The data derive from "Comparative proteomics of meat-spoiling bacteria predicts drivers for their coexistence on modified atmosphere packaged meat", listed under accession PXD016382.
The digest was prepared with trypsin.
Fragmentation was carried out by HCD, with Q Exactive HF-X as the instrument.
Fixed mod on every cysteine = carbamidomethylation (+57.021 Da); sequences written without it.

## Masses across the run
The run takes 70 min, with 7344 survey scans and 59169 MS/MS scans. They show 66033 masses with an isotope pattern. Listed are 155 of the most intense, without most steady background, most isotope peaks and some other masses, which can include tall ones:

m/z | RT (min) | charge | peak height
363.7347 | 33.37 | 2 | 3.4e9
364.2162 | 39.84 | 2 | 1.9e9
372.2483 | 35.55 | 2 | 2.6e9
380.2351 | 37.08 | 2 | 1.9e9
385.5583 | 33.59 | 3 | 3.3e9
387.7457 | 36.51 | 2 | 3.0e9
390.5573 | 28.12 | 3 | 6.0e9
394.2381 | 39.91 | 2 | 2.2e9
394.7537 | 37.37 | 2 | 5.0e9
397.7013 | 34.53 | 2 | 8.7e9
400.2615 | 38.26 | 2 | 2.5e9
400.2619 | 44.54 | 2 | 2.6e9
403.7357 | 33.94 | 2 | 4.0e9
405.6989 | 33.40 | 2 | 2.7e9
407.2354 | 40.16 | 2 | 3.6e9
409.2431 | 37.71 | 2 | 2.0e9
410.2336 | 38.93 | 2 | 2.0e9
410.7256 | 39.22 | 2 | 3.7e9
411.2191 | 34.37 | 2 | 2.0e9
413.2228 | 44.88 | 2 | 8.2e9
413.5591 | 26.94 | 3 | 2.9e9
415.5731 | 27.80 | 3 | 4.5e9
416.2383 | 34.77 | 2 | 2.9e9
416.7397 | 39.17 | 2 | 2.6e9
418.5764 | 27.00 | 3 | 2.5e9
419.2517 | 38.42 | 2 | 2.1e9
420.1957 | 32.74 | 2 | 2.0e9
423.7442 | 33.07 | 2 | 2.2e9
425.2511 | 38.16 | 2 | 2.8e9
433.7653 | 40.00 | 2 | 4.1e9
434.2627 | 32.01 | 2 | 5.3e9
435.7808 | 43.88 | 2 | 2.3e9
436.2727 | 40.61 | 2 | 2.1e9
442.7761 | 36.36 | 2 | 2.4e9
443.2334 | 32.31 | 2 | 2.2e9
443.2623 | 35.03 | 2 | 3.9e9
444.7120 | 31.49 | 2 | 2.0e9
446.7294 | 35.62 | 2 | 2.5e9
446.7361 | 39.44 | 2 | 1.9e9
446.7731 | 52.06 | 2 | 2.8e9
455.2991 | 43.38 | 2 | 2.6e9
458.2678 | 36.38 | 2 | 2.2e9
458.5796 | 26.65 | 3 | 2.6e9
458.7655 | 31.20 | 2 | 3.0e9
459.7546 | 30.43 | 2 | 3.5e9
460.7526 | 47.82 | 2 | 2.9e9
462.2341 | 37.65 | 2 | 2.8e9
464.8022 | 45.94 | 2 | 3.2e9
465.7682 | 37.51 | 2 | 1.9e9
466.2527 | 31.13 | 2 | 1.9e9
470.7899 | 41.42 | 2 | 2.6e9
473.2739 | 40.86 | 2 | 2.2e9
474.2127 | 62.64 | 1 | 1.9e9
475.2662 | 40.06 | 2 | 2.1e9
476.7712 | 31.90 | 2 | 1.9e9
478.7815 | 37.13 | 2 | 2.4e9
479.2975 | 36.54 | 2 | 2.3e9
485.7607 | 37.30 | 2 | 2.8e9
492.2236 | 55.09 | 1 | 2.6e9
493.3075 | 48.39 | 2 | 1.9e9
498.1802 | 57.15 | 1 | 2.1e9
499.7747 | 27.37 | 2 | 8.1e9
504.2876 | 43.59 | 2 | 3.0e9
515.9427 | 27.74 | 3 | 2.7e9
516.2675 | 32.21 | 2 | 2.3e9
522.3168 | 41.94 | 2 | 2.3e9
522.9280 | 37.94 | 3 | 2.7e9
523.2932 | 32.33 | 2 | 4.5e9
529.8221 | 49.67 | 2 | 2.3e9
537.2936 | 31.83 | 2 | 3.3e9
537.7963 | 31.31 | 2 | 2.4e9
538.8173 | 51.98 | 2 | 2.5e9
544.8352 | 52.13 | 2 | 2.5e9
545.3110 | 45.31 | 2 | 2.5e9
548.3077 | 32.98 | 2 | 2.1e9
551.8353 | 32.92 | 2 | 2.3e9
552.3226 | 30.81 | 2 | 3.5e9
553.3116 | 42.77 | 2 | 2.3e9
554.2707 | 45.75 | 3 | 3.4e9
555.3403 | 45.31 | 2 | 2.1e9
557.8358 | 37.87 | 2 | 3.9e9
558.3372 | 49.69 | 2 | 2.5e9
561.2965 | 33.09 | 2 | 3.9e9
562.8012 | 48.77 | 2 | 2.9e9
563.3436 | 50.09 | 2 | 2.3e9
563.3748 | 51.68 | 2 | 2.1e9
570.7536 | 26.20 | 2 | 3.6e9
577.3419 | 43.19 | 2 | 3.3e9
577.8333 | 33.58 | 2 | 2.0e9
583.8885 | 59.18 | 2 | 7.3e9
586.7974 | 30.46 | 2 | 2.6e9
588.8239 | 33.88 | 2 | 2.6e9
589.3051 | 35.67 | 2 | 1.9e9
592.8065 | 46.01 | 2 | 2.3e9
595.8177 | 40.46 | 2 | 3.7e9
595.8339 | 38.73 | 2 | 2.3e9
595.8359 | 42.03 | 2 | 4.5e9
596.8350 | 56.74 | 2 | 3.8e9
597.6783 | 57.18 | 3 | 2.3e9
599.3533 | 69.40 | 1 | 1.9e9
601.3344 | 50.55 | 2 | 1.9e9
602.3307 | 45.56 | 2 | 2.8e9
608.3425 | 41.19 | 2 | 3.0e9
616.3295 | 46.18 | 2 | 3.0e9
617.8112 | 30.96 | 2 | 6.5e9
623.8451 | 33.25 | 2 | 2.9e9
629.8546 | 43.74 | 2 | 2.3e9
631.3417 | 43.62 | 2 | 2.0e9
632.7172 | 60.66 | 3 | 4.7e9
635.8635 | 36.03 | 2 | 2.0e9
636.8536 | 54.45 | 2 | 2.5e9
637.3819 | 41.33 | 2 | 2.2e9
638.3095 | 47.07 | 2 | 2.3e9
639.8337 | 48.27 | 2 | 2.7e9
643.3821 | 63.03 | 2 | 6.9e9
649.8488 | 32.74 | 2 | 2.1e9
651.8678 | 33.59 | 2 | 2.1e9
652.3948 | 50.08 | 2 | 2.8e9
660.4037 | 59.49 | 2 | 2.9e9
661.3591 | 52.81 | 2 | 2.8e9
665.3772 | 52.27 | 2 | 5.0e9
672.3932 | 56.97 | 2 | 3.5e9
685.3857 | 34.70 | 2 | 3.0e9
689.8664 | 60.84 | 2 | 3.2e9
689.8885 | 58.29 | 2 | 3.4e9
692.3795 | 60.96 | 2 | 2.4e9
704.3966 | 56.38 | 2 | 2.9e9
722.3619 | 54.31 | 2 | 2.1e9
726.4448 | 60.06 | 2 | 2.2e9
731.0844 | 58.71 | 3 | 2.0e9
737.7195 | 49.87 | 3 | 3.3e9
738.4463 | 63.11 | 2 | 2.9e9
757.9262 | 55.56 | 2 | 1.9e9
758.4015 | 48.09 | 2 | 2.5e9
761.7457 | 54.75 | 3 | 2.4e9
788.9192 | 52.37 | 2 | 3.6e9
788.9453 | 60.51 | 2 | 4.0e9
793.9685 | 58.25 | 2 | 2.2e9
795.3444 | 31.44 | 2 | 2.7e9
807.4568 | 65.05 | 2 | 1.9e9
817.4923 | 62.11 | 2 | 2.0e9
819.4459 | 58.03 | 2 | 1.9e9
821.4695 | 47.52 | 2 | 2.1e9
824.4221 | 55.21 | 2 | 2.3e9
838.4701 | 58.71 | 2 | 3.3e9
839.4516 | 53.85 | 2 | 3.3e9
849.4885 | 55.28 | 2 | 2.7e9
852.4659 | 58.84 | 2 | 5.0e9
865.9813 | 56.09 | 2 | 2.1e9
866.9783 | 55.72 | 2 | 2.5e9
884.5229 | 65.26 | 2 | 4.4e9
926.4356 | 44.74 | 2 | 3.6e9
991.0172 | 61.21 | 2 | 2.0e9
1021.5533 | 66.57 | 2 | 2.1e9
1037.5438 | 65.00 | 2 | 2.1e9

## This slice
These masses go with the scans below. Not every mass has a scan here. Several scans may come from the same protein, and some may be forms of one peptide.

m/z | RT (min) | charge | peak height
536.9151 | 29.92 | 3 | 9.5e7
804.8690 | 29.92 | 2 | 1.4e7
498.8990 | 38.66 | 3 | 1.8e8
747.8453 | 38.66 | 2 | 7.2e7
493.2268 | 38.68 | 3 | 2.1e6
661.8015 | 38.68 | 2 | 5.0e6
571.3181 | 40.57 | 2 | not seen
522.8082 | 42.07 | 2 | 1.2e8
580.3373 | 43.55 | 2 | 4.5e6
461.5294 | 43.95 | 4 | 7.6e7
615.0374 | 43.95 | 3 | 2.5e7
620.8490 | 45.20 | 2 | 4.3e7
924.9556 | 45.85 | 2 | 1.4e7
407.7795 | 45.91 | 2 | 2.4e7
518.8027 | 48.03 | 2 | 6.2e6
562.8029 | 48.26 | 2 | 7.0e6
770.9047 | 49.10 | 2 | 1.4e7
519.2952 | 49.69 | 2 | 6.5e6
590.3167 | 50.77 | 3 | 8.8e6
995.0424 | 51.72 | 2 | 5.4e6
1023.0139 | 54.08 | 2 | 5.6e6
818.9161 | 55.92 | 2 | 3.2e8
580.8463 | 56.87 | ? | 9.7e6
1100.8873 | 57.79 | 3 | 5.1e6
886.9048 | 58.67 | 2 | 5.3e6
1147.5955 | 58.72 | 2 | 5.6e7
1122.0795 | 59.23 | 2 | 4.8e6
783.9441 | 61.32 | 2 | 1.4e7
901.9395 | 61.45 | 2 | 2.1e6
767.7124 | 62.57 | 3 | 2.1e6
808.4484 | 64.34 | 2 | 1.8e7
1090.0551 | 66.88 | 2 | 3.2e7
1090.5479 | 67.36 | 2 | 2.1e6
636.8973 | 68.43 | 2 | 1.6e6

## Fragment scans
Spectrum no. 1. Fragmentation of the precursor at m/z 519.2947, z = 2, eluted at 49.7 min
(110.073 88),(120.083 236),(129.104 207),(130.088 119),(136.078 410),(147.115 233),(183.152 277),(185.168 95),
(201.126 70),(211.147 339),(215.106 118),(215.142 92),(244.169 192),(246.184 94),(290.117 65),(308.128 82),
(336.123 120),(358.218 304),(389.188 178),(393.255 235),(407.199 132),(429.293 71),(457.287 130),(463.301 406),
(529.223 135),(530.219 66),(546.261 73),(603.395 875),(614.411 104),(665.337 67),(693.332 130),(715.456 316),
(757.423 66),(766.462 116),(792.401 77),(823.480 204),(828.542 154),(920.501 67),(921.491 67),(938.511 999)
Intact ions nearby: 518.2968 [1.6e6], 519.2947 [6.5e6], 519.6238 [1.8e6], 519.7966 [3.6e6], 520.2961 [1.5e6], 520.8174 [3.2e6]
Best match: VN(+0.98)GYPLFVK - confident, 99%
Source protein: 23S rRNA (Uracil(1939)-C(5))-methyltransferase RlmD (CNY62_10250, A0A1D2LG05)
Explained peaks: 938.51: y(8); 603.40: y(5); 136.08: imm(Y); 211.15: PL internal; 358.22: PLF internal; 183.15: PL-CO internal; 120.08: imm(F); 393.26: y(3); 147.12: y(1); 129.10: y(1)-H2O; 823.48: y(7); 457.29: PLFV internal; 336.12: N(+0.98)GY internal; 130.09: y(1)-NH3; 215.11: b(2); 766.46: y(6); 246.18: y(2); 792.40: b(7); 921.49: y(8)-NH3

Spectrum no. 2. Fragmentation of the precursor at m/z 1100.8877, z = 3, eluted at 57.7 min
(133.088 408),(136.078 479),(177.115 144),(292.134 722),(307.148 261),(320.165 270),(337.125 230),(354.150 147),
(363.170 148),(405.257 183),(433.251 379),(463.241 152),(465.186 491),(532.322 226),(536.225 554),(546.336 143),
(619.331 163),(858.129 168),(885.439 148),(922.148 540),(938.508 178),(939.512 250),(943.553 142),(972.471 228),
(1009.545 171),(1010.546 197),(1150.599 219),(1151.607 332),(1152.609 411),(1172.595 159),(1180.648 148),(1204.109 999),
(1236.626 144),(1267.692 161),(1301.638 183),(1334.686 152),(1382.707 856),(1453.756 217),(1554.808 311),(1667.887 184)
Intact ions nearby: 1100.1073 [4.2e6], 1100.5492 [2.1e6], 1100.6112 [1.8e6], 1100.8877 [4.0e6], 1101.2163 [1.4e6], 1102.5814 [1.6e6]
Best match: (+43.01)-MYQAPPVNKNEEIELTVESLSHEGVGVCK - unlikely, 30%
Source protein: 23S rRNA (Uracil(1939)-C(5))-methyltransferase RlmD (CNY62_10250, A0A1D2LG05), if the peptide is right
Explained peaks: 1382.71: y(25)(2+); 136.08: imm(Y); 1554.81: y(28)-H2O(2+); 307.15: y(2); 972.47: y(9); 1301.64: y(12); 619.33: y(6); 1172.60: y(11); 463.24: y(4); 885.44: y(8); 363.17: YQA internal

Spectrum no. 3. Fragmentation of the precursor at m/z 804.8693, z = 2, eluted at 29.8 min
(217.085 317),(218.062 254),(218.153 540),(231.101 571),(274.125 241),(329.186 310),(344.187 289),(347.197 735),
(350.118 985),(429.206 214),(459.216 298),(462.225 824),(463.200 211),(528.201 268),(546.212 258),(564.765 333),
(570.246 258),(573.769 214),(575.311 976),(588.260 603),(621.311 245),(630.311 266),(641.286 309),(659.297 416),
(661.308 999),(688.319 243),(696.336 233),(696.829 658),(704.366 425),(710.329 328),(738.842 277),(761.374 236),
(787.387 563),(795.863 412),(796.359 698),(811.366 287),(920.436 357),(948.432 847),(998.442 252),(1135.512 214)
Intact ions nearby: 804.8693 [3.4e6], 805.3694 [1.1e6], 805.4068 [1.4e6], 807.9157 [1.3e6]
Best match: TDVGTHAEHPTLCGN - confident, 99%
Source protein: Isoleucine--tRNA ligase (ileS, A0A1D2JR27)
Explained peaks: 661.31: y(6); 350.12: y(3); 948.43: b(9); 796.36: parent-NH3(2+); 696.83: y(13)(2+); 795.86: parent-H2O(2+); 920.44: a(9); 564.77: b(11)-H2O(2+); 710.33: b(13)(2+); 217.09: b(2); 811.37: b(8); 738.84: b(14)(2+); 630.31: b(12)(2+); 218.06: CG internal; 998.44: y(9); 621.31: b(12)-H2O(2+); 688.32: y(13)-NH3(2+); 274.13: LC internal; 573.77: b(11)(2+); 1135.51: y(10); 463.20: y(4)

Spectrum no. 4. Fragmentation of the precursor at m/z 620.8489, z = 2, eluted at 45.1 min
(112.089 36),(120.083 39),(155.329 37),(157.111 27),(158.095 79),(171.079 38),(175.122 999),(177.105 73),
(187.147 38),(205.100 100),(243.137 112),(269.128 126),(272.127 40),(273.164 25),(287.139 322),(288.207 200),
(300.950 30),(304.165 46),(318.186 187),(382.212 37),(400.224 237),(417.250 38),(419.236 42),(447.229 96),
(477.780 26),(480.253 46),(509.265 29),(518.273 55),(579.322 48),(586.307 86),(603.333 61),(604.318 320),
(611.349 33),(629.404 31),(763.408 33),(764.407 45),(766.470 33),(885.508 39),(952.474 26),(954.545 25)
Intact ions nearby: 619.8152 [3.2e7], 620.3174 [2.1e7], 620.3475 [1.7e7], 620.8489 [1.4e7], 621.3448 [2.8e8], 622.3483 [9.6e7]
Best match: EGVSTHLLDLR via the M+1 peak - confident, 99%
Source protein: Alpha-ketoacid dehydrogenase subunit beta (CNY62_01965, A0A1D2K762)
Explained peaks: 175.12: y(1); 288.21: y(2); 158.10: y(1)-NH3; 419.24: b(8)(2+); 112.09: imm(R-NH3); 611.35: parent-H2O(2+); 766.47: y(6); 629.40: y(5); 157.11: y(1)-H2O; 952.47: b(9); 477.78: y(8)(2+); 954.55: y(8)

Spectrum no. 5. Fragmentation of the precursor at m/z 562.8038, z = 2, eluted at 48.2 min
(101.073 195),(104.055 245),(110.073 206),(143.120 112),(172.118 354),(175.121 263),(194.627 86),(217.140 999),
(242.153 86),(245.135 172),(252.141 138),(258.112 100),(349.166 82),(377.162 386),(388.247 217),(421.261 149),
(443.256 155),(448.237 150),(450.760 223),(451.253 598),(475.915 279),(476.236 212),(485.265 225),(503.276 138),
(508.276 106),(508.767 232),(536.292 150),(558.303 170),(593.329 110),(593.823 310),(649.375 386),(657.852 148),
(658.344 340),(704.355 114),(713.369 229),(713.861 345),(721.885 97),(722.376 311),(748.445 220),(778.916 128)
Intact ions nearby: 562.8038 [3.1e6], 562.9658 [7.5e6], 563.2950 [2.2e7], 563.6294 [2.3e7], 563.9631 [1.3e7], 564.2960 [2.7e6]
Best match: (-17.03)-QQHVIDVFR - confident, 99%
Source protein: 23S rRNA (Uracil(1939)-C(5))-methyltransferase RlmD (CNY62_10250, A0A1D2LG05)
Explained peaks: 649.38: y(5); 377.16: b(3); 175.12: y(1); 748.45: y(6); 476.24: b(4); 110.07: imm(H); 101.07: imm(Q); 443.26: y(7)(2+); 448.24: a(4); 536.29: y(4); 421.26: y(3); 349.17: a(3)

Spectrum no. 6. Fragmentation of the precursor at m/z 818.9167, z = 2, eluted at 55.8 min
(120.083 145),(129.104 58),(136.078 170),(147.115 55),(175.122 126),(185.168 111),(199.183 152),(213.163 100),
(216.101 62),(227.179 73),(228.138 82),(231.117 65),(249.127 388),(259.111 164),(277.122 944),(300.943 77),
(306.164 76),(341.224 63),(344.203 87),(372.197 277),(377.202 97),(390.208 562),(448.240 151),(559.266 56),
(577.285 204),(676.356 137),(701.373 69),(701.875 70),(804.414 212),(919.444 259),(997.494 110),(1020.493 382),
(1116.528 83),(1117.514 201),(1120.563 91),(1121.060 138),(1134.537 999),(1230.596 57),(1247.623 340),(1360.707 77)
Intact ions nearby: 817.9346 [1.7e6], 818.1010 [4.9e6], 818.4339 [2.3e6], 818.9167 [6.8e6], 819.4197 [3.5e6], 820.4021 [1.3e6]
Best match: EFLINTDQVEAAMR - confident, 99%
Source protein: Alpha-ketoacid dehydrogenase subunit beta (CNY62_01965, A0A1D2K762)
Explained peaks: 1134.54: y(10); 277.12: b(2); 390.21: b(3); 249.13: a(2); 1020.49: y(9); 1247.62: y(11); 372.20: b(3)-H2O; 919.44: y(8); 804.41: y(7); 577.29: y(5); 1117.51: y(10)-NH3; 259.11: b(2)-H2O; 199.18: LI-CO internal; 448.24: y(4); 120.08: imm(F); 676.36: y(6); 175.12: y(1); 377.20: y(3); 1116.53: y(10)-H2O; 228.14: IN internal; 1360.71: y(12); 306.16: y(2); 227.18: LI internal; 341.22: LIN internal; 216.10: NT internal; 1230.60: y(11)-NH3

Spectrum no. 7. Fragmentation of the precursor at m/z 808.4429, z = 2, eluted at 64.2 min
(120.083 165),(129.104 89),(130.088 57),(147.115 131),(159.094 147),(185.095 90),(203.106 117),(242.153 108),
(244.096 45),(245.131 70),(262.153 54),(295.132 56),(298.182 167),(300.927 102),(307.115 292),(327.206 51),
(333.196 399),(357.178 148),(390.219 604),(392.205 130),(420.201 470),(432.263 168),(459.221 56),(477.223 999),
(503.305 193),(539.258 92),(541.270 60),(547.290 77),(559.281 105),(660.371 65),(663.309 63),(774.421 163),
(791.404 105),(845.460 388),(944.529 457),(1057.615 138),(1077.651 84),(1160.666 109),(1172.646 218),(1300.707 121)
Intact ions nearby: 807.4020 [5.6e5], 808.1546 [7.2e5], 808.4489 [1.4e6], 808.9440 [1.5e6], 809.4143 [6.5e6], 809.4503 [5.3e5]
Best match: TTIQDIVANLDGLSR - probable, 90%
Source protein: TetR/AcrR family transcriptional regulator (CNY62_08620, A0A1D2LXV7)
Explained peaks: 944.53: y(9); 845.46: y(8); 1172.65: y(11); 432.26: y(4); 298.18: b(3)-H2O; 774.42: y(7); 1057.62: y(10); 1300.71: y(12); 203.11: b(2); 559.28: b(5); 185.10: b(2)-H2O; 547.29: y(5); 245.13: y(2)-NH3; 660.37: y(6); 541.27: b(5)-H2O; 262.15: y(2)

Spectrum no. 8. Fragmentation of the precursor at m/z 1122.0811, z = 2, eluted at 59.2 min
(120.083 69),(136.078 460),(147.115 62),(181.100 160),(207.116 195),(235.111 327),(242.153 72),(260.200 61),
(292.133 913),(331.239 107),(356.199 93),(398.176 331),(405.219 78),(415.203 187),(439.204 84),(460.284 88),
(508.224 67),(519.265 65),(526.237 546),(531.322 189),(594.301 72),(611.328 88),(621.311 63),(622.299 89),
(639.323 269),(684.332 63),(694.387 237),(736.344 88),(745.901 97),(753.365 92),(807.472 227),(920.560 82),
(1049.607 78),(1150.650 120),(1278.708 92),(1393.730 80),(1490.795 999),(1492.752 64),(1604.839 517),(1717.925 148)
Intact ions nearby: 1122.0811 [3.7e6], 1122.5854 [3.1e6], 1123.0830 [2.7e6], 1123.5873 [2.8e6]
Best match: SFYQINPDQTEILYAEALK - confident, 99%
Source protein: 23S rRNA (Uracil(1939)-C(5))-methyltransferase RlmD (CNY62_10250, A0A1D2LG05)
Explained peaks: 1490.80: y(13); 292.13: YQ internal; 526.24: b(4); 1604.84: y(14); 136.08: imm(Y); 398.18: b(3); 235.11: b(2); 639.32: b(5); 694.39: y(6); 807.47: y(7); 207.12: a(2); 531.32: y(5); 1717.93: y(15); 1150.65: y(10); 331.24: y(3); 745.90: y(13)(2+); 356.20: QIN internal; 1278.71: y(11); 753.37: b(6); 622.30: b(5)-NH3; 460.28: y(4); 611.33: a(5); 736.34: b(6)-NH3; 439.20: FYQ internal; 920.56: y(8); 1393.73: y(12); 405.22: YQI internal; 1049.61: y(9); 242.15: QI internal; 120.08: imm(F); 508.22: b(4)-H2O; 519.27: YQIN internal; 684.33: PDQTEI internal; 621.31: b(5)-H2O; 147.12: y(1); 260.20: y(2)

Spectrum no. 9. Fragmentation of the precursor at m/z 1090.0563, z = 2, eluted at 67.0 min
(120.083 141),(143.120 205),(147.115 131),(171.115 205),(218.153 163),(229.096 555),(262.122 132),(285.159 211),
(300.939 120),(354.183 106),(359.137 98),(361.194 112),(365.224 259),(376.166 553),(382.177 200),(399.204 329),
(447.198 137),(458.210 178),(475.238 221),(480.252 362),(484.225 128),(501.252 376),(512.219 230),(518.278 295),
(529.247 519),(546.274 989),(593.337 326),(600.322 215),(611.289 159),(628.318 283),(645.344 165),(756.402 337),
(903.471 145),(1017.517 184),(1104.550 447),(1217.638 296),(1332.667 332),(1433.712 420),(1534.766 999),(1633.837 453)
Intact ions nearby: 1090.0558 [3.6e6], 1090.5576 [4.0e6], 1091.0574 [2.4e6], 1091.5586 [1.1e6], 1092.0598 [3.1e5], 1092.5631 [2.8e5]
Best match: AVNNFVTTDLSNFYLDFAK - confident, 99%
Source protein: Isoleucine--tRNA ligase (ileS, A0A1D2JR27)
Explained peaks: 1534.77: y(13); 546.27: b(5); 229.10: NN internal; 376.17: NNF internal; 529.25: b(5)-NH3; 1633.84: y(14); 1104.55: y(9); 1433.71: y(12); 480.25: y(4); 756.40: y(6); 1332.67: y(11); 399.20: b(4); 593.34: y(5); 1217.64: y(10); 518.28: a(5); 628.32: b(6)-NH3; 365.22: y(3); 512.22: SNFY internal; 475.24: VNNF internal; 600.32: y(10)-H2O(2+); 285.16: b(3); 171.12: b(2); 143.12: a(2); 382.18: b(4)-NH3; 1017.52: y(8); 645.34: b(6); 218.15: y(2); 903.47: y(7); 120.08: imm(F); 262.12: NF internal; 147.12: y(1); 361.19: NFV internal

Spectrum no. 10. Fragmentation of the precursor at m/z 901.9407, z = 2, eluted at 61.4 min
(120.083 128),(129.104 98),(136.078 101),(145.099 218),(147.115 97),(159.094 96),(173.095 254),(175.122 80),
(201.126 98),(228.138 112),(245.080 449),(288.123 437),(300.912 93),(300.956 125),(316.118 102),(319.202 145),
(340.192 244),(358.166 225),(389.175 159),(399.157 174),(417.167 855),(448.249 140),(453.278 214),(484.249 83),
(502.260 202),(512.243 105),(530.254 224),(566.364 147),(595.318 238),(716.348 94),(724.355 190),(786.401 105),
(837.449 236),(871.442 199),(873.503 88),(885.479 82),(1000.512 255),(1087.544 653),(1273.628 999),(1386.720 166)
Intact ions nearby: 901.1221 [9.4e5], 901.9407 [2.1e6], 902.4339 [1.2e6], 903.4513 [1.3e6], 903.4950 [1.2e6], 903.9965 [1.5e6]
Best match: TADEIWSYLEFETAK - confident, 99%
Source protein: Isoleucine--tRNA ligase (ileS, A0A1D2JR27)
Explained peaks: 1273.63: y(10); 417.17: b(4); 1087.54: y(9); 245.08: DE internal; 288.12: b(3); 1000.51: y(8); 173.10: b(2); 595.32: y(5); 837.45: y(7); 358.17: DEI internal; 530.25: b(5); 145.10: a(2); 502.26: a(5); 724.36: y(6); 399.16: b(4)-H2O; 1386.72: y(11); 389.18: a(4); 319.20: y(3); 448.25: y(4); 120.08: imm(F); 512.24: b(5)-H2O; 316.12: ADE internal; 136.08: imm(Y); 129.10: y(1)-H2O; 201.13: y(2)-NH3; 147.12: y(1); 159.09: imm(W)

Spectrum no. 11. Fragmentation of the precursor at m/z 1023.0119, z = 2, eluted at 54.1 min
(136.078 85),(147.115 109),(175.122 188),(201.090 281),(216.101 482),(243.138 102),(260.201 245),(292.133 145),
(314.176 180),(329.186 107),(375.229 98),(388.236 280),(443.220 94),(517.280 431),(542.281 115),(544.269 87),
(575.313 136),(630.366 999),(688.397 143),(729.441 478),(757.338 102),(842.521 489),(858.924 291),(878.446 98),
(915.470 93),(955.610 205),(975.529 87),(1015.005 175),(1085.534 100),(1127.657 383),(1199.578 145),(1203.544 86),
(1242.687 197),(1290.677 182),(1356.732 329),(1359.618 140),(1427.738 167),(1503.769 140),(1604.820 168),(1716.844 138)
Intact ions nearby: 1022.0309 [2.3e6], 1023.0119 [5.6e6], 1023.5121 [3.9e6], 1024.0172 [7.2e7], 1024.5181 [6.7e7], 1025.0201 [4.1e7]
Best match: SQLPYGTVNGMNQLGFYR - probable, 90%
Source protein: 23S rRNA (Uracil(1939)-C(5))-methyltransferase RlmD (CNY62_10250, A0A1D2LG05)
Explained peaks: 216.10: b(2); 858.92: y(15)(2+); 175.12: y(1); 1199.58: y(10); 1716.84: y(15); 542.28: y(4); 329.19: b(3); 1085.53: y(9); 915.47: y(16)(2+); 136.08: imm(Y)

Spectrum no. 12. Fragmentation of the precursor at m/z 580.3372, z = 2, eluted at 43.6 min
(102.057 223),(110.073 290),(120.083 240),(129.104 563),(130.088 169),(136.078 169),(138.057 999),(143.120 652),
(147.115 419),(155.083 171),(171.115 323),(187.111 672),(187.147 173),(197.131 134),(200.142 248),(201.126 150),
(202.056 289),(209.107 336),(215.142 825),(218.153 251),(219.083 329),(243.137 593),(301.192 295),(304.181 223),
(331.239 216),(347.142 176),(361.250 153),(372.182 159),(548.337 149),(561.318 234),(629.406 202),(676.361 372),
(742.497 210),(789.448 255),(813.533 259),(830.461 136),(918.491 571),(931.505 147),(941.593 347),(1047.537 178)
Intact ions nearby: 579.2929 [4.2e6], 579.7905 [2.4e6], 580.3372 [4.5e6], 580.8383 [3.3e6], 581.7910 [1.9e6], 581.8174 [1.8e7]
Best match: AM(+15.99)QAINAILAK - confident, 99%
Source protein: 23S rRNA (Uracil(1939)-C(5))-methyltransferase RlmD (CNY62_10250, A0A1D2LG05)
Explained peaks: 129.10: y(1)-H2O; 147.12: y(1); 941.59: y(9); 219.08: b(2); 813.53: y(8); 218.15: y(2); 200.14: y(2)-H2O; 331.24: y(3); 742.50: y(7); 629.41: y(6); 347.14: b(3); 155.08: b(2)-CH4SO; 130.09: y(1)-NH3; 201.13: y(2)-NH3; 548.34: parent-CH4SO(2+)

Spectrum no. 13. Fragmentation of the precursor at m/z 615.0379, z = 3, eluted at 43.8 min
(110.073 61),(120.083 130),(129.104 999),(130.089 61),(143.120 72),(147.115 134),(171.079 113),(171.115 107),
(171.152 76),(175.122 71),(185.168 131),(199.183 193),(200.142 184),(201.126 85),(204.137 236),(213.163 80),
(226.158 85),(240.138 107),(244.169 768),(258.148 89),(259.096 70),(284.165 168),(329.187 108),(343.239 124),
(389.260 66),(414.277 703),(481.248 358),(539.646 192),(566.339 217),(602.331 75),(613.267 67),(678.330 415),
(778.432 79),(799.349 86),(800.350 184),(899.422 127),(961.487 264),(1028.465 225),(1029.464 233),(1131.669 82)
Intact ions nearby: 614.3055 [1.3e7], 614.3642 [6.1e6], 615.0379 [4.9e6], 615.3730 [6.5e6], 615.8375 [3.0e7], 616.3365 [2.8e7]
Best match: LLKEEVPAGEHIIPIGK - probable, 90%
Source protein: Alpha-ketoacid dehydrogenase subunit beta (CNY62_01965, A0A1D2K762)
Explained peaks: 129.10: y(1)-H2O; 414.28: y(4); 204.14: y(2); 566.34: y(11)(2+); 199.18: a(2); 539.65: y(15)(3+); 147.12: y(1); 1131.67: y(11); 602.33: b(11)(2+); 389.26: y(7)(2+); 130.09: y(1)-NH3; 110.07: imm(H)

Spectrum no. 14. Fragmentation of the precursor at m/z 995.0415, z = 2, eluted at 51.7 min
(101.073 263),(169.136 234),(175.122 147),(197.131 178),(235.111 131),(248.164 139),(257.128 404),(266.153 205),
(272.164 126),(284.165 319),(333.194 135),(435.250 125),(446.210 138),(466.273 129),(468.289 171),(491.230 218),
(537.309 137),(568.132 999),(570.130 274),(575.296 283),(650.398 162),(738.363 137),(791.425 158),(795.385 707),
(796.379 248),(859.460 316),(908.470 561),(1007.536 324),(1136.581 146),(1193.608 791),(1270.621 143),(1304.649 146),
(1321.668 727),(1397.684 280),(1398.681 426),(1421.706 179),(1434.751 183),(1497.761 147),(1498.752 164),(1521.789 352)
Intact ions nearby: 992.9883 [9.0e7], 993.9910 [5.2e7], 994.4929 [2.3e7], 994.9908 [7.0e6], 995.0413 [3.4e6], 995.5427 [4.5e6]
Best match: LASPVSIQGEVLGYNQSAR - confident, 99%
Source protein: MFS transporter (CNY62_07510, A0A1D2LIY8)
Explained peaks: 1193.61: y(11); 1321.67: y(12); 795.39: y(7); 908.47: y(8); 1521.79: y(14); 1007.54: y(9); 284.17: SPV internal; 859.46: y(16)(2+); 575.30: y(5); 101.07: imm(Q); 169.14: PV-CO internal; 266.15: SPV-H2O internal; 1434.75: y(13); 197.13: PV internal; 468.29: b(5); 650.40: b(7)-H2O; 175.12: y(1); 1136.58: y(10); 1304.65: y(12)-NH3; 738.36: y(6); 537.31: b(6)-H2O; 333.19: y(3); 272.16: b(3)

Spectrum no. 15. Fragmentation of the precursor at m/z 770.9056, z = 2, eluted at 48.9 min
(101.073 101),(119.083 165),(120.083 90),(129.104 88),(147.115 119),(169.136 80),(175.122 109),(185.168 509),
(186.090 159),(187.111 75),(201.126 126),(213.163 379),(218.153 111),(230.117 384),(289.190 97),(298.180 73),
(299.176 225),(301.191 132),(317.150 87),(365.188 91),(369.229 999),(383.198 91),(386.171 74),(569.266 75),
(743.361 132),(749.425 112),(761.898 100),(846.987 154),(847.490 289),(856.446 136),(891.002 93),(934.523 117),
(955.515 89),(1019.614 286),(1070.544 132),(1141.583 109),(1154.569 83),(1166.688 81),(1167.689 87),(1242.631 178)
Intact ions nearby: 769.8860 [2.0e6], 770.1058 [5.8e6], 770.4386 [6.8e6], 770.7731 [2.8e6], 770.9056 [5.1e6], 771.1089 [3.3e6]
Best match: QGITADVICVDPPR - confident, 99%
Source protein: 23S rRNA (Uracil(1939)-C(5))-methyltransferase RlmD (CNY62_10250, A0A1D2LG05)
Explained peaks: 369.23: y(3); 185.17: VI-CO internal; 213.16: VI internal; 299.18: b(3); 1242.63: y(11); 186.09: b(2); 856.45: y(7); 743.36: y(6); 1070.54: y(9); 1141.58: y(10); 175.12: y(1); 101.07: a(1); 761.90: parent-H2O(2+); 383.20: b(4)-NH3; 955.52: y(8); 1154.57: b(11)-H2O; 569.27: b(6)-NH3

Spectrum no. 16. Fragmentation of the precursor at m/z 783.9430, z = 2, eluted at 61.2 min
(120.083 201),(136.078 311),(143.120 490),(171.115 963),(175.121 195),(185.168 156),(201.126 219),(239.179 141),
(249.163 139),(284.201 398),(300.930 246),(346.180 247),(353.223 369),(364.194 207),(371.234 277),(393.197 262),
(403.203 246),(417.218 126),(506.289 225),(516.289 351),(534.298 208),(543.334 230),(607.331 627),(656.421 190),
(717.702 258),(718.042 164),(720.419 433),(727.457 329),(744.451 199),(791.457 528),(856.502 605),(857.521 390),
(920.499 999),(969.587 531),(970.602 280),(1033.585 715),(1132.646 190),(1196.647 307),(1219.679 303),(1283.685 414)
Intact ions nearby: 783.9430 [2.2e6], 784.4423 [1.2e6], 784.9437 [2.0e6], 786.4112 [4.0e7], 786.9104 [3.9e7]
Best match: AVLSYIEAITLAM(+15.99)R - confident, 99%
Source protein: Alpha-ketoacid dehydrogenase subunit beta (CNY62_01965, A0A1D2K762)
Explained peaks: 920.50: y(8); 171.12: b(2); 1033.59: y(9); 607.33: y(5); 856.50: y(8)-CH4SO; 969.59: y(9)-CH4SO; 791.46: y(7); 143.12: a(2); 720.42: y(6); 1283.69: y(11); 284.20: b(3); 353.22: b(4)-H2O; 516.29: b(5)-H2O; 727.46: y(7)-CH4SO; 136.08: imm(Y); 1196.65: y(10); 1219.68: y(11)-CH4SO; 371.23: b(4); 393.20: y(3); 346.18: LSY-H2O internal; 543.33: y(5)-CH4SO; 201.13: LS internal; 534.30: b(5); 364.19: LSY internal; 175.12: y(1); 1132.65: y(10)-CH4SO; 656.42: y(6)-CH4SO

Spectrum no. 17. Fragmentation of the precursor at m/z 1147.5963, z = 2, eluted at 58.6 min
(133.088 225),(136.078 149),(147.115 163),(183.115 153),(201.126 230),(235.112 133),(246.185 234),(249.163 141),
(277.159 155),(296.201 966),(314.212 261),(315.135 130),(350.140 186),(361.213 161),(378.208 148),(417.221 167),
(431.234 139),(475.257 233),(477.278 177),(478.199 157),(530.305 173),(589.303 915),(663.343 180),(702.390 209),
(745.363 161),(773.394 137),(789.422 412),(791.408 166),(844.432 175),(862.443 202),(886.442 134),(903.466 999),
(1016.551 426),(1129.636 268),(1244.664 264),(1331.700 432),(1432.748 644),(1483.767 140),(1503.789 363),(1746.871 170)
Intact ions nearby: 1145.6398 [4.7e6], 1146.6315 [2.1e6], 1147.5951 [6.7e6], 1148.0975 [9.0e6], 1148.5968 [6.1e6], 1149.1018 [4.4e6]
Best match: VTIYADQATSDLINSINNDVK - confident, 99%
Source protein: Isoleucine--tRNA ligase (ileS, A0A1D2JR27)
Explained peaks: 903.47: y(8); 296.20: b(3)-H2O; 589.30: y(5); 1432.75: y(13); 1331.70: y(12); 1016.55: y(9); 789.42: y(7); 1503.79: y(14); 1129.64: y(10); 1244.66: y(11); 314.21: b(3); 246.19: y(2); 475.26: y(4); 201.13: b(2); 702.39: y(6); 862.44: b(8); 350.14: YAD internal; 663.34: b(6); 477.28: b(4); 844.43: b(8)-H2O; 530.31: b(5)-H2O; 1746.87: y(16); 791.41: b(7); 147.12: y(1); 361.21: y(3); 478.20: YADQ internal; 277.16: IY internal; 183.12: b(2)-H2O; 136.08: imm(Y); 378.21: TIY internal; 249.16: IY-CO internal; 773.39: b(7)-H2O; 886.44: y(8)-NH3; 235.11: YA internal; 315.14: ADQ internal

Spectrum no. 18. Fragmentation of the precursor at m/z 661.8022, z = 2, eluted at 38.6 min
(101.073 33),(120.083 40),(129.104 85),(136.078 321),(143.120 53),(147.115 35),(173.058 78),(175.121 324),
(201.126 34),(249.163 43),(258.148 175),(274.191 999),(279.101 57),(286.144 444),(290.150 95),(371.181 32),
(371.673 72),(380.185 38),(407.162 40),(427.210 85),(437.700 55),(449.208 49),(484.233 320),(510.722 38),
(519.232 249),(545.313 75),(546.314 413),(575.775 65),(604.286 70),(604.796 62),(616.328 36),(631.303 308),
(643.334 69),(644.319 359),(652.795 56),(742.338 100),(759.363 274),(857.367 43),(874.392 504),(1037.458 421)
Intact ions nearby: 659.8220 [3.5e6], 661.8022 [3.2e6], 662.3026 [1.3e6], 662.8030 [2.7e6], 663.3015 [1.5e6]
Best match: DGLYDQFGHDR - confident, 99%
Source protein: Alpha-ketoacid dehydrogenase subunit beta (CNY62_01965, A0A1D2K762)
Explained peaks: 874.39: y(7); 286.14: b(3); 1037.46: y(8); 175.12: y(1); 136.08: imm(Y); 484.23: y(4); 631.30: y(5); 759.36: y(6); 519.23: y(8)(2+); 258.15: a(3); 742.34: y(6)-NH3; 290.15: y(2); 427.21: y(3); 173.06: b(2); 371.67: y(6)-NH3(2+); 604.29: y(10)(2+); 575.78: y(9)(2+); 279.10: YD internal; 652.80: parent-H2O(2+); 437.70: y(7)(2+); 449.21: b(4); 857.37: y(7)-NH3; 120.08: imm(F); 407.16: YDQ internal; 510.72: y(8)-NH3(2+); 380.19: y(6)(2+); 101.07: imm(Q); 371.18: y(6)-H2O(2+)

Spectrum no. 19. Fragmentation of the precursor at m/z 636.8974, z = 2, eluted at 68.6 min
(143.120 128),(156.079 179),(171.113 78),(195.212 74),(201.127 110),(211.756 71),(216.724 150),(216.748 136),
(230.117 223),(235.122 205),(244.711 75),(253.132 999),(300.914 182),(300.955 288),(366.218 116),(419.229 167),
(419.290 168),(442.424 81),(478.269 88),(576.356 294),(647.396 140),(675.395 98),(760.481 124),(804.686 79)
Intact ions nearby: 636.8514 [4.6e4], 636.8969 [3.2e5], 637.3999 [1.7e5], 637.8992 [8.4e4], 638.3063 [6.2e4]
Best match: GLTQLLAPLLPH - confident, 99%
Source protein: Isoleucine--tRNA ligase (ileS, A0A1D2JR27)
Explained peaks: 253.13: y(2); 576.36: y(5); 230.12: TQ internal; 235.12: y(2)-H2O; 156.08: y(1); 647.40: y(6); 143.12: a(2); 760.48: y(7); 366.22: y(3); 171.11: b(2)

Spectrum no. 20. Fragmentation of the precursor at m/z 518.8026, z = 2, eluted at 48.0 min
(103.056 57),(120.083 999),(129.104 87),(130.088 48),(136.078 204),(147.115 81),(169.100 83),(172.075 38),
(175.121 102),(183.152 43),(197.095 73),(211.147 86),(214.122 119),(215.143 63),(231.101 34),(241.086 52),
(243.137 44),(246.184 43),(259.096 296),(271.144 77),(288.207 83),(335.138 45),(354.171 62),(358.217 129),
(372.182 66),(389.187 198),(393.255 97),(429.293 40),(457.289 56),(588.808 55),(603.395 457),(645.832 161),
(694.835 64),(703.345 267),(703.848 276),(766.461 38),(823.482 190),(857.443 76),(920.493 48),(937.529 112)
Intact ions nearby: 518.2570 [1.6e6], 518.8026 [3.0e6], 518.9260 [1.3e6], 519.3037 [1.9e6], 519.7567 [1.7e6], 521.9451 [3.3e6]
Relative to scan 1, this peptide measures about 0.98 Da lighter. Shared peaks include that scan's y(1), y(2), y(3), y(5), y(6) and y(7). Moved by the same mass: scan 1's b(2) to 214.12, y(8) to 937.53.
Best match: VNGYPLFVK - confident, 99%
Source protein: 23S rRNA (Uracil(1939)-C(5))-methyltransferase RlmD (CNY62_10250, A0A1D2LG05)
Explained peaks: 120.08: imm(F); 603.40: y(5); 136.08: imm(Y); 823.48: y(7); 358.22: PLF internal; 214.12: b(2); 937.53: y(8); 393.26: y(3); 129.10: y(1)-H2O; 211.15: PL internal; 147.12: y(1); 271.14: b(3); 197.10: b(2)-NH3; 457.29: PLFV internal; 920.49: y(8)-NH3; 130.09: y(1)-NH3; 335.14: NGY internal; 246.18: y(2); 183.15: PL-CO internal; 172.08: NG internal; 766.46: y(6)

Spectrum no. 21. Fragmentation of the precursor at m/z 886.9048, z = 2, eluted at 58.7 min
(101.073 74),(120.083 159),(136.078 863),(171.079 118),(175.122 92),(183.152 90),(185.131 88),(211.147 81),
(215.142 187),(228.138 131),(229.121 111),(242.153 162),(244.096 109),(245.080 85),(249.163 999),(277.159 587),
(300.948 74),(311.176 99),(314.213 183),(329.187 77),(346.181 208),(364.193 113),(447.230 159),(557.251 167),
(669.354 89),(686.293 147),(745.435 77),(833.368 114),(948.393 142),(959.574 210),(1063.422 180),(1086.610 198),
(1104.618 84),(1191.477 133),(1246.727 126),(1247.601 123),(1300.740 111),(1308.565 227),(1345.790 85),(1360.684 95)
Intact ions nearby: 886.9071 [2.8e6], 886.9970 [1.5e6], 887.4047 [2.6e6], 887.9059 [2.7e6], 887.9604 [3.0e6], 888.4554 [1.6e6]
Best match: unknown

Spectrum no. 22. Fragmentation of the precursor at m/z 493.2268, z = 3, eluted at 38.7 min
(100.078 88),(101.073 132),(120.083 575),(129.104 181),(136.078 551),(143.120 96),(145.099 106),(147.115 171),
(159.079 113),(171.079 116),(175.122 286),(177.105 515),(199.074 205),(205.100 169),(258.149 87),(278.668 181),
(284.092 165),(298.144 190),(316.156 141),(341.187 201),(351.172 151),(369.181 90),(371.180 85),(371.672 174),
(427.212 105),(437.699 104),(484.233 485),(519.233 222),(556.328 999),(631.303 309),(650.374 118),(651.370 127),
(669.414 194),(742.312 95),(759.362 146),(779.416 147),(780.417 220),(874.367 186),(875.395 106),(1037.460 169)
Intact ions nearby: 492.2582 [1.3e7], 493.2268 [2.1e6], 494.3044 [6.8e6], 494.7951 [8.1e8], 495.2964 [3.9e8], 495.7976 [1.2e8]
Best match: unknown

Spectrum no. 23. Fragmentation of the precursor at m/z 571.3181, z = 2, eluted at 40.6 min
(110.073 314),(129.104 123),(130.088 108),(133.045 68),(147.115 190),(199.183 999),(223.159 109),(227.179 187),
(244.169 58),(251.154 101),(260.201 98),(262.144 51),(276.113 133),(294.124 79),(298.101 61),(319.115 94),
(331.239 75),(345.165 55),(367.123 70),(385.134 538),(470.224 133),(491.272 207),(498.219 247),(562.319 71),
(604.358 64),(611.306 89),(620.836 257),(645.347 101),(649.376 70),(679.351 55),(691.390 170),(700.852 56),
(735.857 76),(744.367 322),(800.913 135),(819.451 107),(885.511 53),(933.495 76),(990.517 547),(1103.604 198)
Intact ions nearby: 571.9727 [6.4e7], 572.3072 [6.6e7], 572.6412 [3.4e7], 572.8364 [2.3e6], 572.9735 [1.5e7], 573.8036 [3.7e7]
Best match: QQHVIDVFR - probable, 90%
Source protein: 23S rRNA (Uracil(1939)-C(5))-methyltransferase RlmD (CNY62_10250, A0A1D2LG05)
Explained peaks: 110.07: imm(H); 649.38: y(5); 885.51: y(7)

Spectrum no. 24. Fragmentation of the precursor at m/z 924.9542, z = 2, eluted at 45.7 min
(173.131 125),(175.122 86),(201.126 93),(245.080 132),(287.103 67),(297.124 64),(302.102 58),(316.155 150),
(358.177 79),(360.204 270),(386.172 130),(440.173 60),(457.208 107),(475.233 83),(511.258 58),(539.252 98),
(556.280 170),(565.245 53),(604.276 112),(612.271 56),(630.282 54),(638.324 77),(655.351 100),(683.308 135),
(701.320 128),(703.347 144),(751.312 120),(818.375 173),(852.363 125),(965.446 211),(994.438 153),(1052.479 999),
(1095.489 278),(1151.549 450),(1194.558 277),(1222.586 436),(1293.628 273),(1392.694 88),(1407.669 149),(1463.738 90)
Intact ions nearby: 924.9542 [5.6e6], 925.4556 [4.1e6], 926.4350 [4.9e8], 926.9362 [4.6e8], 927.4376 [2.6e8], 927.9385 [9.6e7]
Best match: GDNVAVVVTAATGETCER - confident, 99%
Source protein: Isoleucine--tRNA ligase (ileS, A0A1D2JR27)
Explained peaks: 1095.49: y(10); 1194.56: y(11); 1293.63: y(12); 556.28: b(6); 994.44: y(9); 386.17: b(4); 852.36: y(7); 751.31: y(6); 457.21: b(5); 655.35: b(7); 539.25: b(6)-NH3; 1463.74: y(14); 1392.69: y(13); 175.12: y(1); 358.18: a(4); 638.32: b(7)-NH3; 287.10: b(3); 565.25: y(4)

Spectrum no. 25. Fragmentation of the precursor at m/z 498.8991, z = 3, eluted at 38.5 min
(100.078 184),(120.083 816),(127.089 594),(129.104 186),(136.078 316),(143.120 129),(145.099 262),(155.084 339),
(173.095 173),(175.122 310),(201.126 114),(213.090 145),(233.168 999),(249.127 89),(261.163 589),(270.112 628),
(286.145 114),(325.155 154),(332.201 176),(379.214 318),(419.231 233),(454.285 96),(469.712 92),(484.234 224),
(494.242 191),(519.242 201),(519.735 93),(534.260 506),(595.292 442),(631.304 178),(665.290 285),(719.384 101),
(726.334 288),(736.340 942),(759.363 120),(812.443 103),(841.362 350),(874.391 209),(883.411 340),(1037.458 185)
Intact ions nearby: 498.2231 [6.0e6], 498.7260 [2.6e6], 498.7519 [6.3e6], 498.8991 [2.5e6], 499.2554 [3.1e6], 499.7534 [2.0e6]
Against scan 18, this peptide measures about 172.09 Da heavier. The two peak together, so the shorter may have broken off the longer in the ion source. Shared peaks include scan 18's y(1), y(4), y(5), y(6), y(7) and y(8).
Best match: ATDGLYDQFGHDR - confident, 99%
Source protein: Alpha-ketoacid dehydrogenase subunit beta (CNY62_01965, A0A1D2K762)
Explained peaks: 120.08: imm(F); 270.11: b(3)-H2O; 155.08: b(2)-H2O; 136.08: imm(Y); 175.12: y(1); 145.10: a(2); 484.23: y(4); 874.39: y(7); 1037.46: y(8); 631.30: y(5); 173.10: b(2); 759.36: y(6); 286.15: DGL internal
Probable second peptide in the scan: GPDMTDFGR, charge 2, m/z 498.22; its peaks: 379.21: y(3); 494.24: y(4); 595.29: y(5); 726.33: y(6); 841.36: y(7)

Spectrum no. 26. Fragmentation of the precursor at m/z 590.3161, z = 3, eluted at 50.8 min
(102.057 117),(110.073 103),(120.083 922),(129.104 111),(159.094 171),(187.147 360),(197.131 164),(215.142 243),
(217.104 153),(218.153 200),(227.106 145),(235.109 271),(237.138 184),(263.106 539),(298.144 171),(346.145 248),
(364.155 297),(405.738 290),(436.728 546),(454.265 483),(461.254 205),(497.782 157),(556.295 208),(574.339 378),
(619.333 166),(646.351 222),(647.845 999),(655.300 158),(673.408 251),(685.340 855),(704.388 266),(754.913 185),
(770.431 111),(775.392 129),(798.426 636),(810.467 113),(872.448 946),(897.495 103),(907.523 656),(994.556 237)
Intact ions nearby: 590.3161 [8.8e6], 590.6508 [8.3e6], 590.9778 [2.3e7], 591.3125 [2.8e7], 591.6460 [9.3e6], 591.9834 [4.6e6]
Best match: HVYGVEIVPEAIEDAK - confident, 99%
Source protein: 23S rRNA (Uracil(1939)-C(5))-methyltransferase RlmD (CNY62_10250, A0A1D2LG05)
Explained peaks: 872.45: y(8); 685.34: b(6); 798.43: b(7); 436.73: y(8)(2+); 994.56: b(9); 646.35: y(6); 556.30: b(5); 218.15: y(2); 237.14: b(2); 298.14: PEA internal; 197.13: VP internal; 655.30: PEAIED internal; 497.78: b(9)(2+); 227.11: PE internal; 775.39: y(7); 102.06: imm(E); 129.10: y(1)-H2O; 770.43: a(7); 897.50: b(8); 110.07: imm(H)
Probable second peptide in the scan: FDTLGGWSPHVLSAQR, charge 3, m/z 590.98; its peaks: 263.11: b(2); 364.16: b(3); 461.25: y(4); 574.34: y(5); 673.41: y(6); 810.47: y(7); 907.52: y(8)

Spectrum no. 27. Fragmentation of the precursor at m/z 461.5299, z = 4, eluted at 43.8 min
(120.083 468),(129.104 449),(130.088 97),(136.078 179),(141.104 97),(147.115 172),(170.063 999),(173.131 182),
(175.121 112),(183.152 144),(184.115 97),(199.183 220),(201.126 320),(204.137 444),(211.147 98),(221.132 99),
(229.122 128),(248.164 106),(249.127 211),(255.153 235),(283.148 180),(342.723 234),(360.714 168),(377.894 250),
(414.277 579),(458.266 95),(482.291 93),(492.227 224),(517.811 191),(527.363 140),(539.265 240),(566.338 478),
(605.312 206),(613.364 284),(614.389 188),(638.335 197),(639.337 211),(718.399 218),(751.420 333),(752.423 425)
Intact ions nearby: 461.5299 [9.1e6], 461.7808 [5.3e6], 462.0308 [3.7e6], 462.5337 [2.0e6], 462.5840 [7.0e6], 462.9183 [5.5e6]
The same neutral mass as scan 13, at another charge and at about the same time. Recurring here: scan 13's y(1), y(2), y(4) and y(11)(2+).
Best match: LLKEEVPAGEHIIPIGK - confident, 99%
Source protein: Alpha-ketoacid dehydrogenase subunit beta (CNY62_01965, A0A1D2K762)
Explained peaks: 414.28: y(4); 566.34: y(11)(2+); 129.10: y(1)-H2O; 204.14: y(2); 613.36: b(5); 377.89: y(11)(3+); 492.23: PAGEH internal; 199.18: a(2); 605.31: PAGEHI internal; 517.81: y(10)(2+); 147.12: y(1); 527.36: y(5); 130.09: y(1)-NH3; 482.29: y(9)(2+)

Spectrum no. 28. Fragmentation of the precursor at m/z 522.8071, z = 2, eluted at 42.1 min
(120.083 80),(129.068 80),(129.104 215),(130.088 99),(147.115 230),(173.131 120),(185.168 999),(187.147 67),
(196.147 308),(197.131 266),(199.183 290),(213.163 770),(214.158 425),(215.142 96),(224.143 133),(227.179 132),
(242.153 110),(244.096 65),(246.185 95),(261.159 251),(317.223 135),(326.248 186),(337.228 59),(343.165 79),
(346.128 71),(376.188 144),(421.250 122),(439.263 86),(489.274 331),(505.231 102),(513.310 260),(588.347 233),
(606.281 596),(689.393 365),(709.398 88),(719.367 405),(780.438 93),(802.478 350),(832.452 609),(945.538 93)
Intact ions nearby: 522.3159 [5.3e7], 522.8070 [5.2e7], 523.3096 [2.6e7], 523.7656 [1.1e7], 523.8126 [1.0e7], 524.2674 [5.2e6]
Best match: VLLITEDNK - confident, 99%
Source protein: Alpha-ketoacid dehydrogenase subunit beta (CNY62_01965, A0A1D2K762)
Explained peaks: 185.17: a(2); 213.16: b(2); 832.45: y(7); 606.28: y(5); 719.37: y(6); 199.18: LL-CO internal; 197.13: IT-H2O internal; 261.16: y(2); 147.12: y(1); 129.10: y(1)-H2O; 326.25: b(3); 376.19: y(3); 227.18: LL internal; 505.23: y(4); 130.09: y(1)-NH3; 215.14: IT internal; 945.54: y(8); 346.13: TED internal; 187.15: IT-CO internal
Probable second peptide in the scan: QILTVGDAVK, charge 2, m/z 522.32; its peaks: 242.15: b(2); 246.19: y(2); 317.22: y(3); 489.27: y(5); 588.35: y(6); 689.39: y(7); 802.48: y(8)

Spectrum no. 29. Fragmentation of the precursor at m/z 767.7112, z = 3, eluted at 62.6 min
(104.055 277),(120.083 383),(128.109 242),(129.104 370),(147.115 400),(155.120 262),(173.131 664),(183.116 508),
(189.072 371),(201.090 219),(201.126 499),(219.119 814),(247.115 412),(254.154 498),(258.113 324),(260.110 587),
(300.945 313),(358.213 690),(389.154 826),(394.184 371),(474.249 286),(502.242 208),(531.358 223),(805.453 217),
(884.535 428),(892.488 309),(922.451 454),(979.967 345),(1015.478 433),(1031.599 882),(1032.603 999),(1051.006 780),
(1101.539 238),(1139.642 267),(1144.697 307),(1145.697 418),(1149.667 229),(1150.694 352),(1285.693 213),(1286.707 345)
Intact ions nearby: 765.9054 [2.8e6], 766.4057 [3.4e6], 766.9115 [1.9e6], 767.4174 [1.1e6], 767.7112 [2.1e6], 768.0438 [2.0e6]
Best match: no reliable match

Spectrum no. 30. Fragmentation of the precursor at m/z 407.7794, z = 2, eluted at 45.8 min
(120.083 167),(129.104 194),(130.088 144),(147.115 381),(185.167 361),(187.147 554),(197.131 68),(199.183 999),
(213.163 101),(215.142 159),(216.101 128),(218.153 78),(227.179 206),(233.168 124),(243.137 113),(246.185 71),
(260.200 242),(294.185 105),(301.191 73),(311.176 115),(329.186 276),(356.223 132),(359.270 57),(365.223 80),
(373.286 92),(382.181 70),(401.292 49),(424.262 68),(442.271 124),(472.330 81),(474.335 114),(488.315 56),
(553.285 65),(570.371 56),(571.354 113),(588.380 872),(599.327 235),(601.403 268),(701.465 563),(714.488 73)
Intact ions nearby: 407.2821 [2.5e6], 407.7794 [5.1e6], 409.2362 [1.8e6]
Best match: LLNTLLK - confident, 99%
Source protein: 23S rRNA (Uracil(1939)-C(5))-methyltransferase RlmD (CNY62_10250, A0A1D2LG05)
Explained peaks: 199.18: a(2); 588.38: y(5); 701.47: y(6); 187.15: TL-CO internal; 147.12: y(1); 329.19: LNT internal; 260.20: y(2); 227.18: b(2); 129.10: y(1)-H2O; 215.14: TL internal; 130.09: y(1)-NH3; 216.10: NT internal; 442.27: b(4); 311.18: LNT-H2O internal; 474.34: y(4); 571.35: y(5)-NH3; 373.29: y(3); 197.13: TL-H2O internal; 424.26: b(4)-H2O; 570.37: y(5)-H2O

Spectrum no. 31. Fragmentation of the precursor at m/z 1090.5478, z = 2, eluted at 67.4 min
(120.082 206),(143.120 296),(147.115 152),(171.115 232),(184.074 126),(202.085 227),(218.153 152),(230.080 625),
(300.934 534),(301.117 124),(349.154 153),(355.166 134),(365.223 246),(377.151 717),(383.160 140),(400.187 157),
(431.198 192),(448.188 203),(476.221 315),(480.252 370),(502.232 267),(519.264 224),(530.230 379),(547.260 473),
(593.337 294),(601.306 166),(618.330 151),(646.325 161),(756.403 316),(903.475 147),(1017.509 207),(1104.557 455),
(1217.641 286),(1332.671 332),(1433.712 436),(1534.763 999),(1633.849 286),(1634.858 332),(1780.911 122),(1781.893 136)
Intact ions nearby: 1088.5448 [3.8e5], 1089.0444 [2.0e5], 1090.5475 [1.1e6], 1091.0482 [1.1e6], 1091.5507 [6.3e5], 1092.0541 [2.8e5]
Compared with scan 9, the neutral mass is about 0.98 Da heavier. The peaks in common include scan 9's y(7), y(8), y(9), y(10), y(11), y(12), y(13) and y(14). Moved by the same mass: scan 9's b(4) to 400.19, b(5) to 547.26, b(6) to 646.33.
Best match: AVN(+0.98)NFVTTDLSNFYLDFAK - probable, 85% or AVNN(+0.98)FVTTDLSNFYLDFAK - unlikely, 10%
Source protein: Isoleucine--tRNA ligase (ileS, A0A1D2JR27)
Explained peaks for the leading candidate: 1534.76: y(13); 377.15: N(+0.98)NF internal; 230.08: N(+0.98)N internal; 547.26: b(5); 1104.56: y(9); 1433.71: y(12); 530.23: b(5)-NH3; 480.25: y(4); 1332.67: y(11); 1634.86: y(14) iso1; 756.40: y(6); 476.22: VN(+0.98)NF internal; 143.12: a(2); 593.34: y(5); 1217.64: y(10); 1633.85: y(14); 365.22: y(3); 171.12: b(2); 202.09: SN internal; 519.26: a(5); 1017.51: y(8); 120.08: imm(F); 646.33: b(6); 400.19: b(4); 349.15: SNF internal; 218.15: y(2); 147.12: y(1); 618.33: a(6); 903.48: y(7); 383.16: b(4)-NH3; 184.07: SN-H2O internal; 1780.91: y(15)

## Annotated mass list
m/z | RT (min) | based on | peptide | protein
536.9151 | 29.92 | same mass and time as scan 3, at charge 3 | TDVGTHAEHPTLCGN | ileS
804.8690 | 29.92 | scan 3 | TDVGTHAEHPTLCGN | ileS
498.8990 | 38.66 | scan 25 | ATDGLYDQFGHDR | Alpha-ketoacid dehydrogenase subunit beta (A0A1D2K762)
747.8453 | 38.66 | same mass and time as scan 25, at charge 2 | ATDGLYDQFGHDR | Alpha-ketoacid dehydrogenase subunit beta (A0A1D2K762)
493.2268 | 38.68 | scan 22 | not assigned | -
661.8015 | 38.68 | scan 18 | DGLYDQFGHDR | Alpha-ketoacid dehydrogenase subunit beta (A0A1D2K762)
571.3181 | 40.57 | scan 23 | QQHVIDVFR | 23S rRNA (Uracil(1939)-C(5))-methyltransferase RlmD (A0A1D2LG05)
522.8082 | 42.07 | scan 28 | VLLITEDNK | Alpha-ketoacid dehydrogenase subunit beta (A0A1D2K762)
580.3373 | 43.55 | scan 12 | AM(+15.99)QAINAILAK | 23S rRNA (Uracil(1939)-C(5))-methyltransferase RlmD (A0A1D2LG05)
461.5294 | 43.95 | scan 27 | LLKEEVPAGEHIIPIGK | Alpha-ketoacid dehydrogenase subunit beta (A0A1D2K762)
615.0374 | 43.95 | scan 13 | LLKEEVPAGEHIIPIGK | Alpha-ketoacid dehydrogenase subunit beta (A0A1D2K762)
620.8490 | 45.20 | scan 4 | EGVSTHLLDLR via the M+1 peak | Alpha-ketoacid dehydrogenase subunit beta (A0A1D2K762)
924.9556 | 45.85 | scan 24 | GDNVAVVVTAATGETCER | ileS
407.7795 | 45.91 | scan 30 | LLNTLLK | 23S rRNA (Uracil(1939)-C(5))-methyltransferase RlmD (A0A1D2LG05)
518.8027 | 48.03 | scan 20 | VNGYPLFVK | 23S rRNA (Uracil(1939)-C(5))-methyltransferase RlmD (A0A1D2LG05)
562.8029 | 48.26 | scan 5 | (-17.03)-QQHVIDVFR | 23S rRNA (Uracil(1939)-C(5))-methyltransferase RlmD (A0A1D2LG05)
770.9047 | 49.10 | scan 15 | QGITADVICVDPPR | 23S rRNA (Uracil(1939)-C(5))-methyltransferase RlmD (A0A1D2LG05)
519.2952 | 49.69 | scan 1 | VN(+0.98)GYPLFVK | 23S rRNA (Uracil(1939)-C(5))-methyltransferase RlmD (A0A1D2LG05)
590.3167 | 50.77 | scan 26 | HVYGVEIVPEAIEDAK | 23S rRNA (Uracil(1939)-C(5))-methyltransferase RlmD (A0A1D2LG05)
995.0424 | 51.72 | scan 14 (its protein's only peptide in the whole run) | LASPVSIQGEVLGYNQSAR | MFS transporter (A0A1D2LIY8) (rests on one peptide)
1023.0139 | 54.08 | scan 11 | SQLPYGTVNGMNQLGFYR | 23S rRNA (Uracil(1939)-C(5))-methyltransferase RlmD (A0A1D2LG05)
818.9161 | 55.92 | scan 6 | EFLINTDQVEAAMR | Alpha-ketoacid dehydrogenase subunit beta (A0A1D2K762)
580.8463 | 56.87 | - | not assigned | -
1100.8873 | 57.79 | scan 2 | (+43.01)-MYQAPPVNKNEEIELTVESLSHEGVGVCK (only a guess) | 23S rRNA (Uracil(1939)-C(5))-methyltransferase RlmD (A0A1D2LG05), if the peptide is right
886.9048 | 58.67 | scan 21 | not assigned | -
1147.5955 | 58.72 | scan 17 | VTIYADQATSDLINSINNDVK | ileS
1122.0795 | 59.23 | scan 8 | SFYQINPDQTEILYAEALK | 23S rRNA (Uracil(1939)-C(5))-methyltransferase RlmD (A0A1D2LG05)
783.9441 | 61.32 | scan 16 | AVLSYIEAITLAM(+15.99)R | Alpha-ketoacid dehydrogenase subunit beta (A0A1D2K762)
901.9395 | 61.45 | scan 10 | TADEIWSYLEFETAK | ileS
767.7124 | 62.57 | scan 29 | not assigned | -
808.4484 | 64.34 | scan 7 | TTIQDIVANLDGLSR | TetR/AcrR family transcriptional regulator (A0A1D2LXV7)
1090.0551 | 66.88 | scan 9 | AVNNFVTTDLSNFYLDFAK | ileS
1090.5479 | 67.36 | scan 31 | AVN(+0.98)NFVTTDLSNFYLDFAK (site uncertain) | ileS
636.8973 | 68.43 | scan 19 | GLTQLLAPLLPH | ileS

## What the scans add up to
- Scans 1, 5, 8, 11, 12, 15, 20, 23, 26 and 30: 8 peptides of 23S rRNA (Uracil(1939)-C(5))-methyltransferase RlmD (CNY62_10250, A0A1D2LG05). These scans cover residues 30-38, 101-109, 135-152, 174-184, 285-303, 333-348, 376-389 and 396-402 of its 457 residues. Scan 2 may belong here too.
- Scans 3, 9, 10, 17, 19, 24 and 31: 6 peptides of Isoleucine--tRNA ligase (ileS, A0A1D2JR27). These scans cover residues 705-723, 749-775, 829-849, 873-890 and 896-910 of its 926 residues.
- Scans 4, 6, 13, 16, 18, 25, 27 and 28: 7 peptides of Alpha-ketoacid dehydrogenase subunit beta (CNY62_01965, A0A1D2K762). These scans cover residues 2-15, 40-52, 179-195, 227-237, 257-265 and 309-322 of its 327 residues.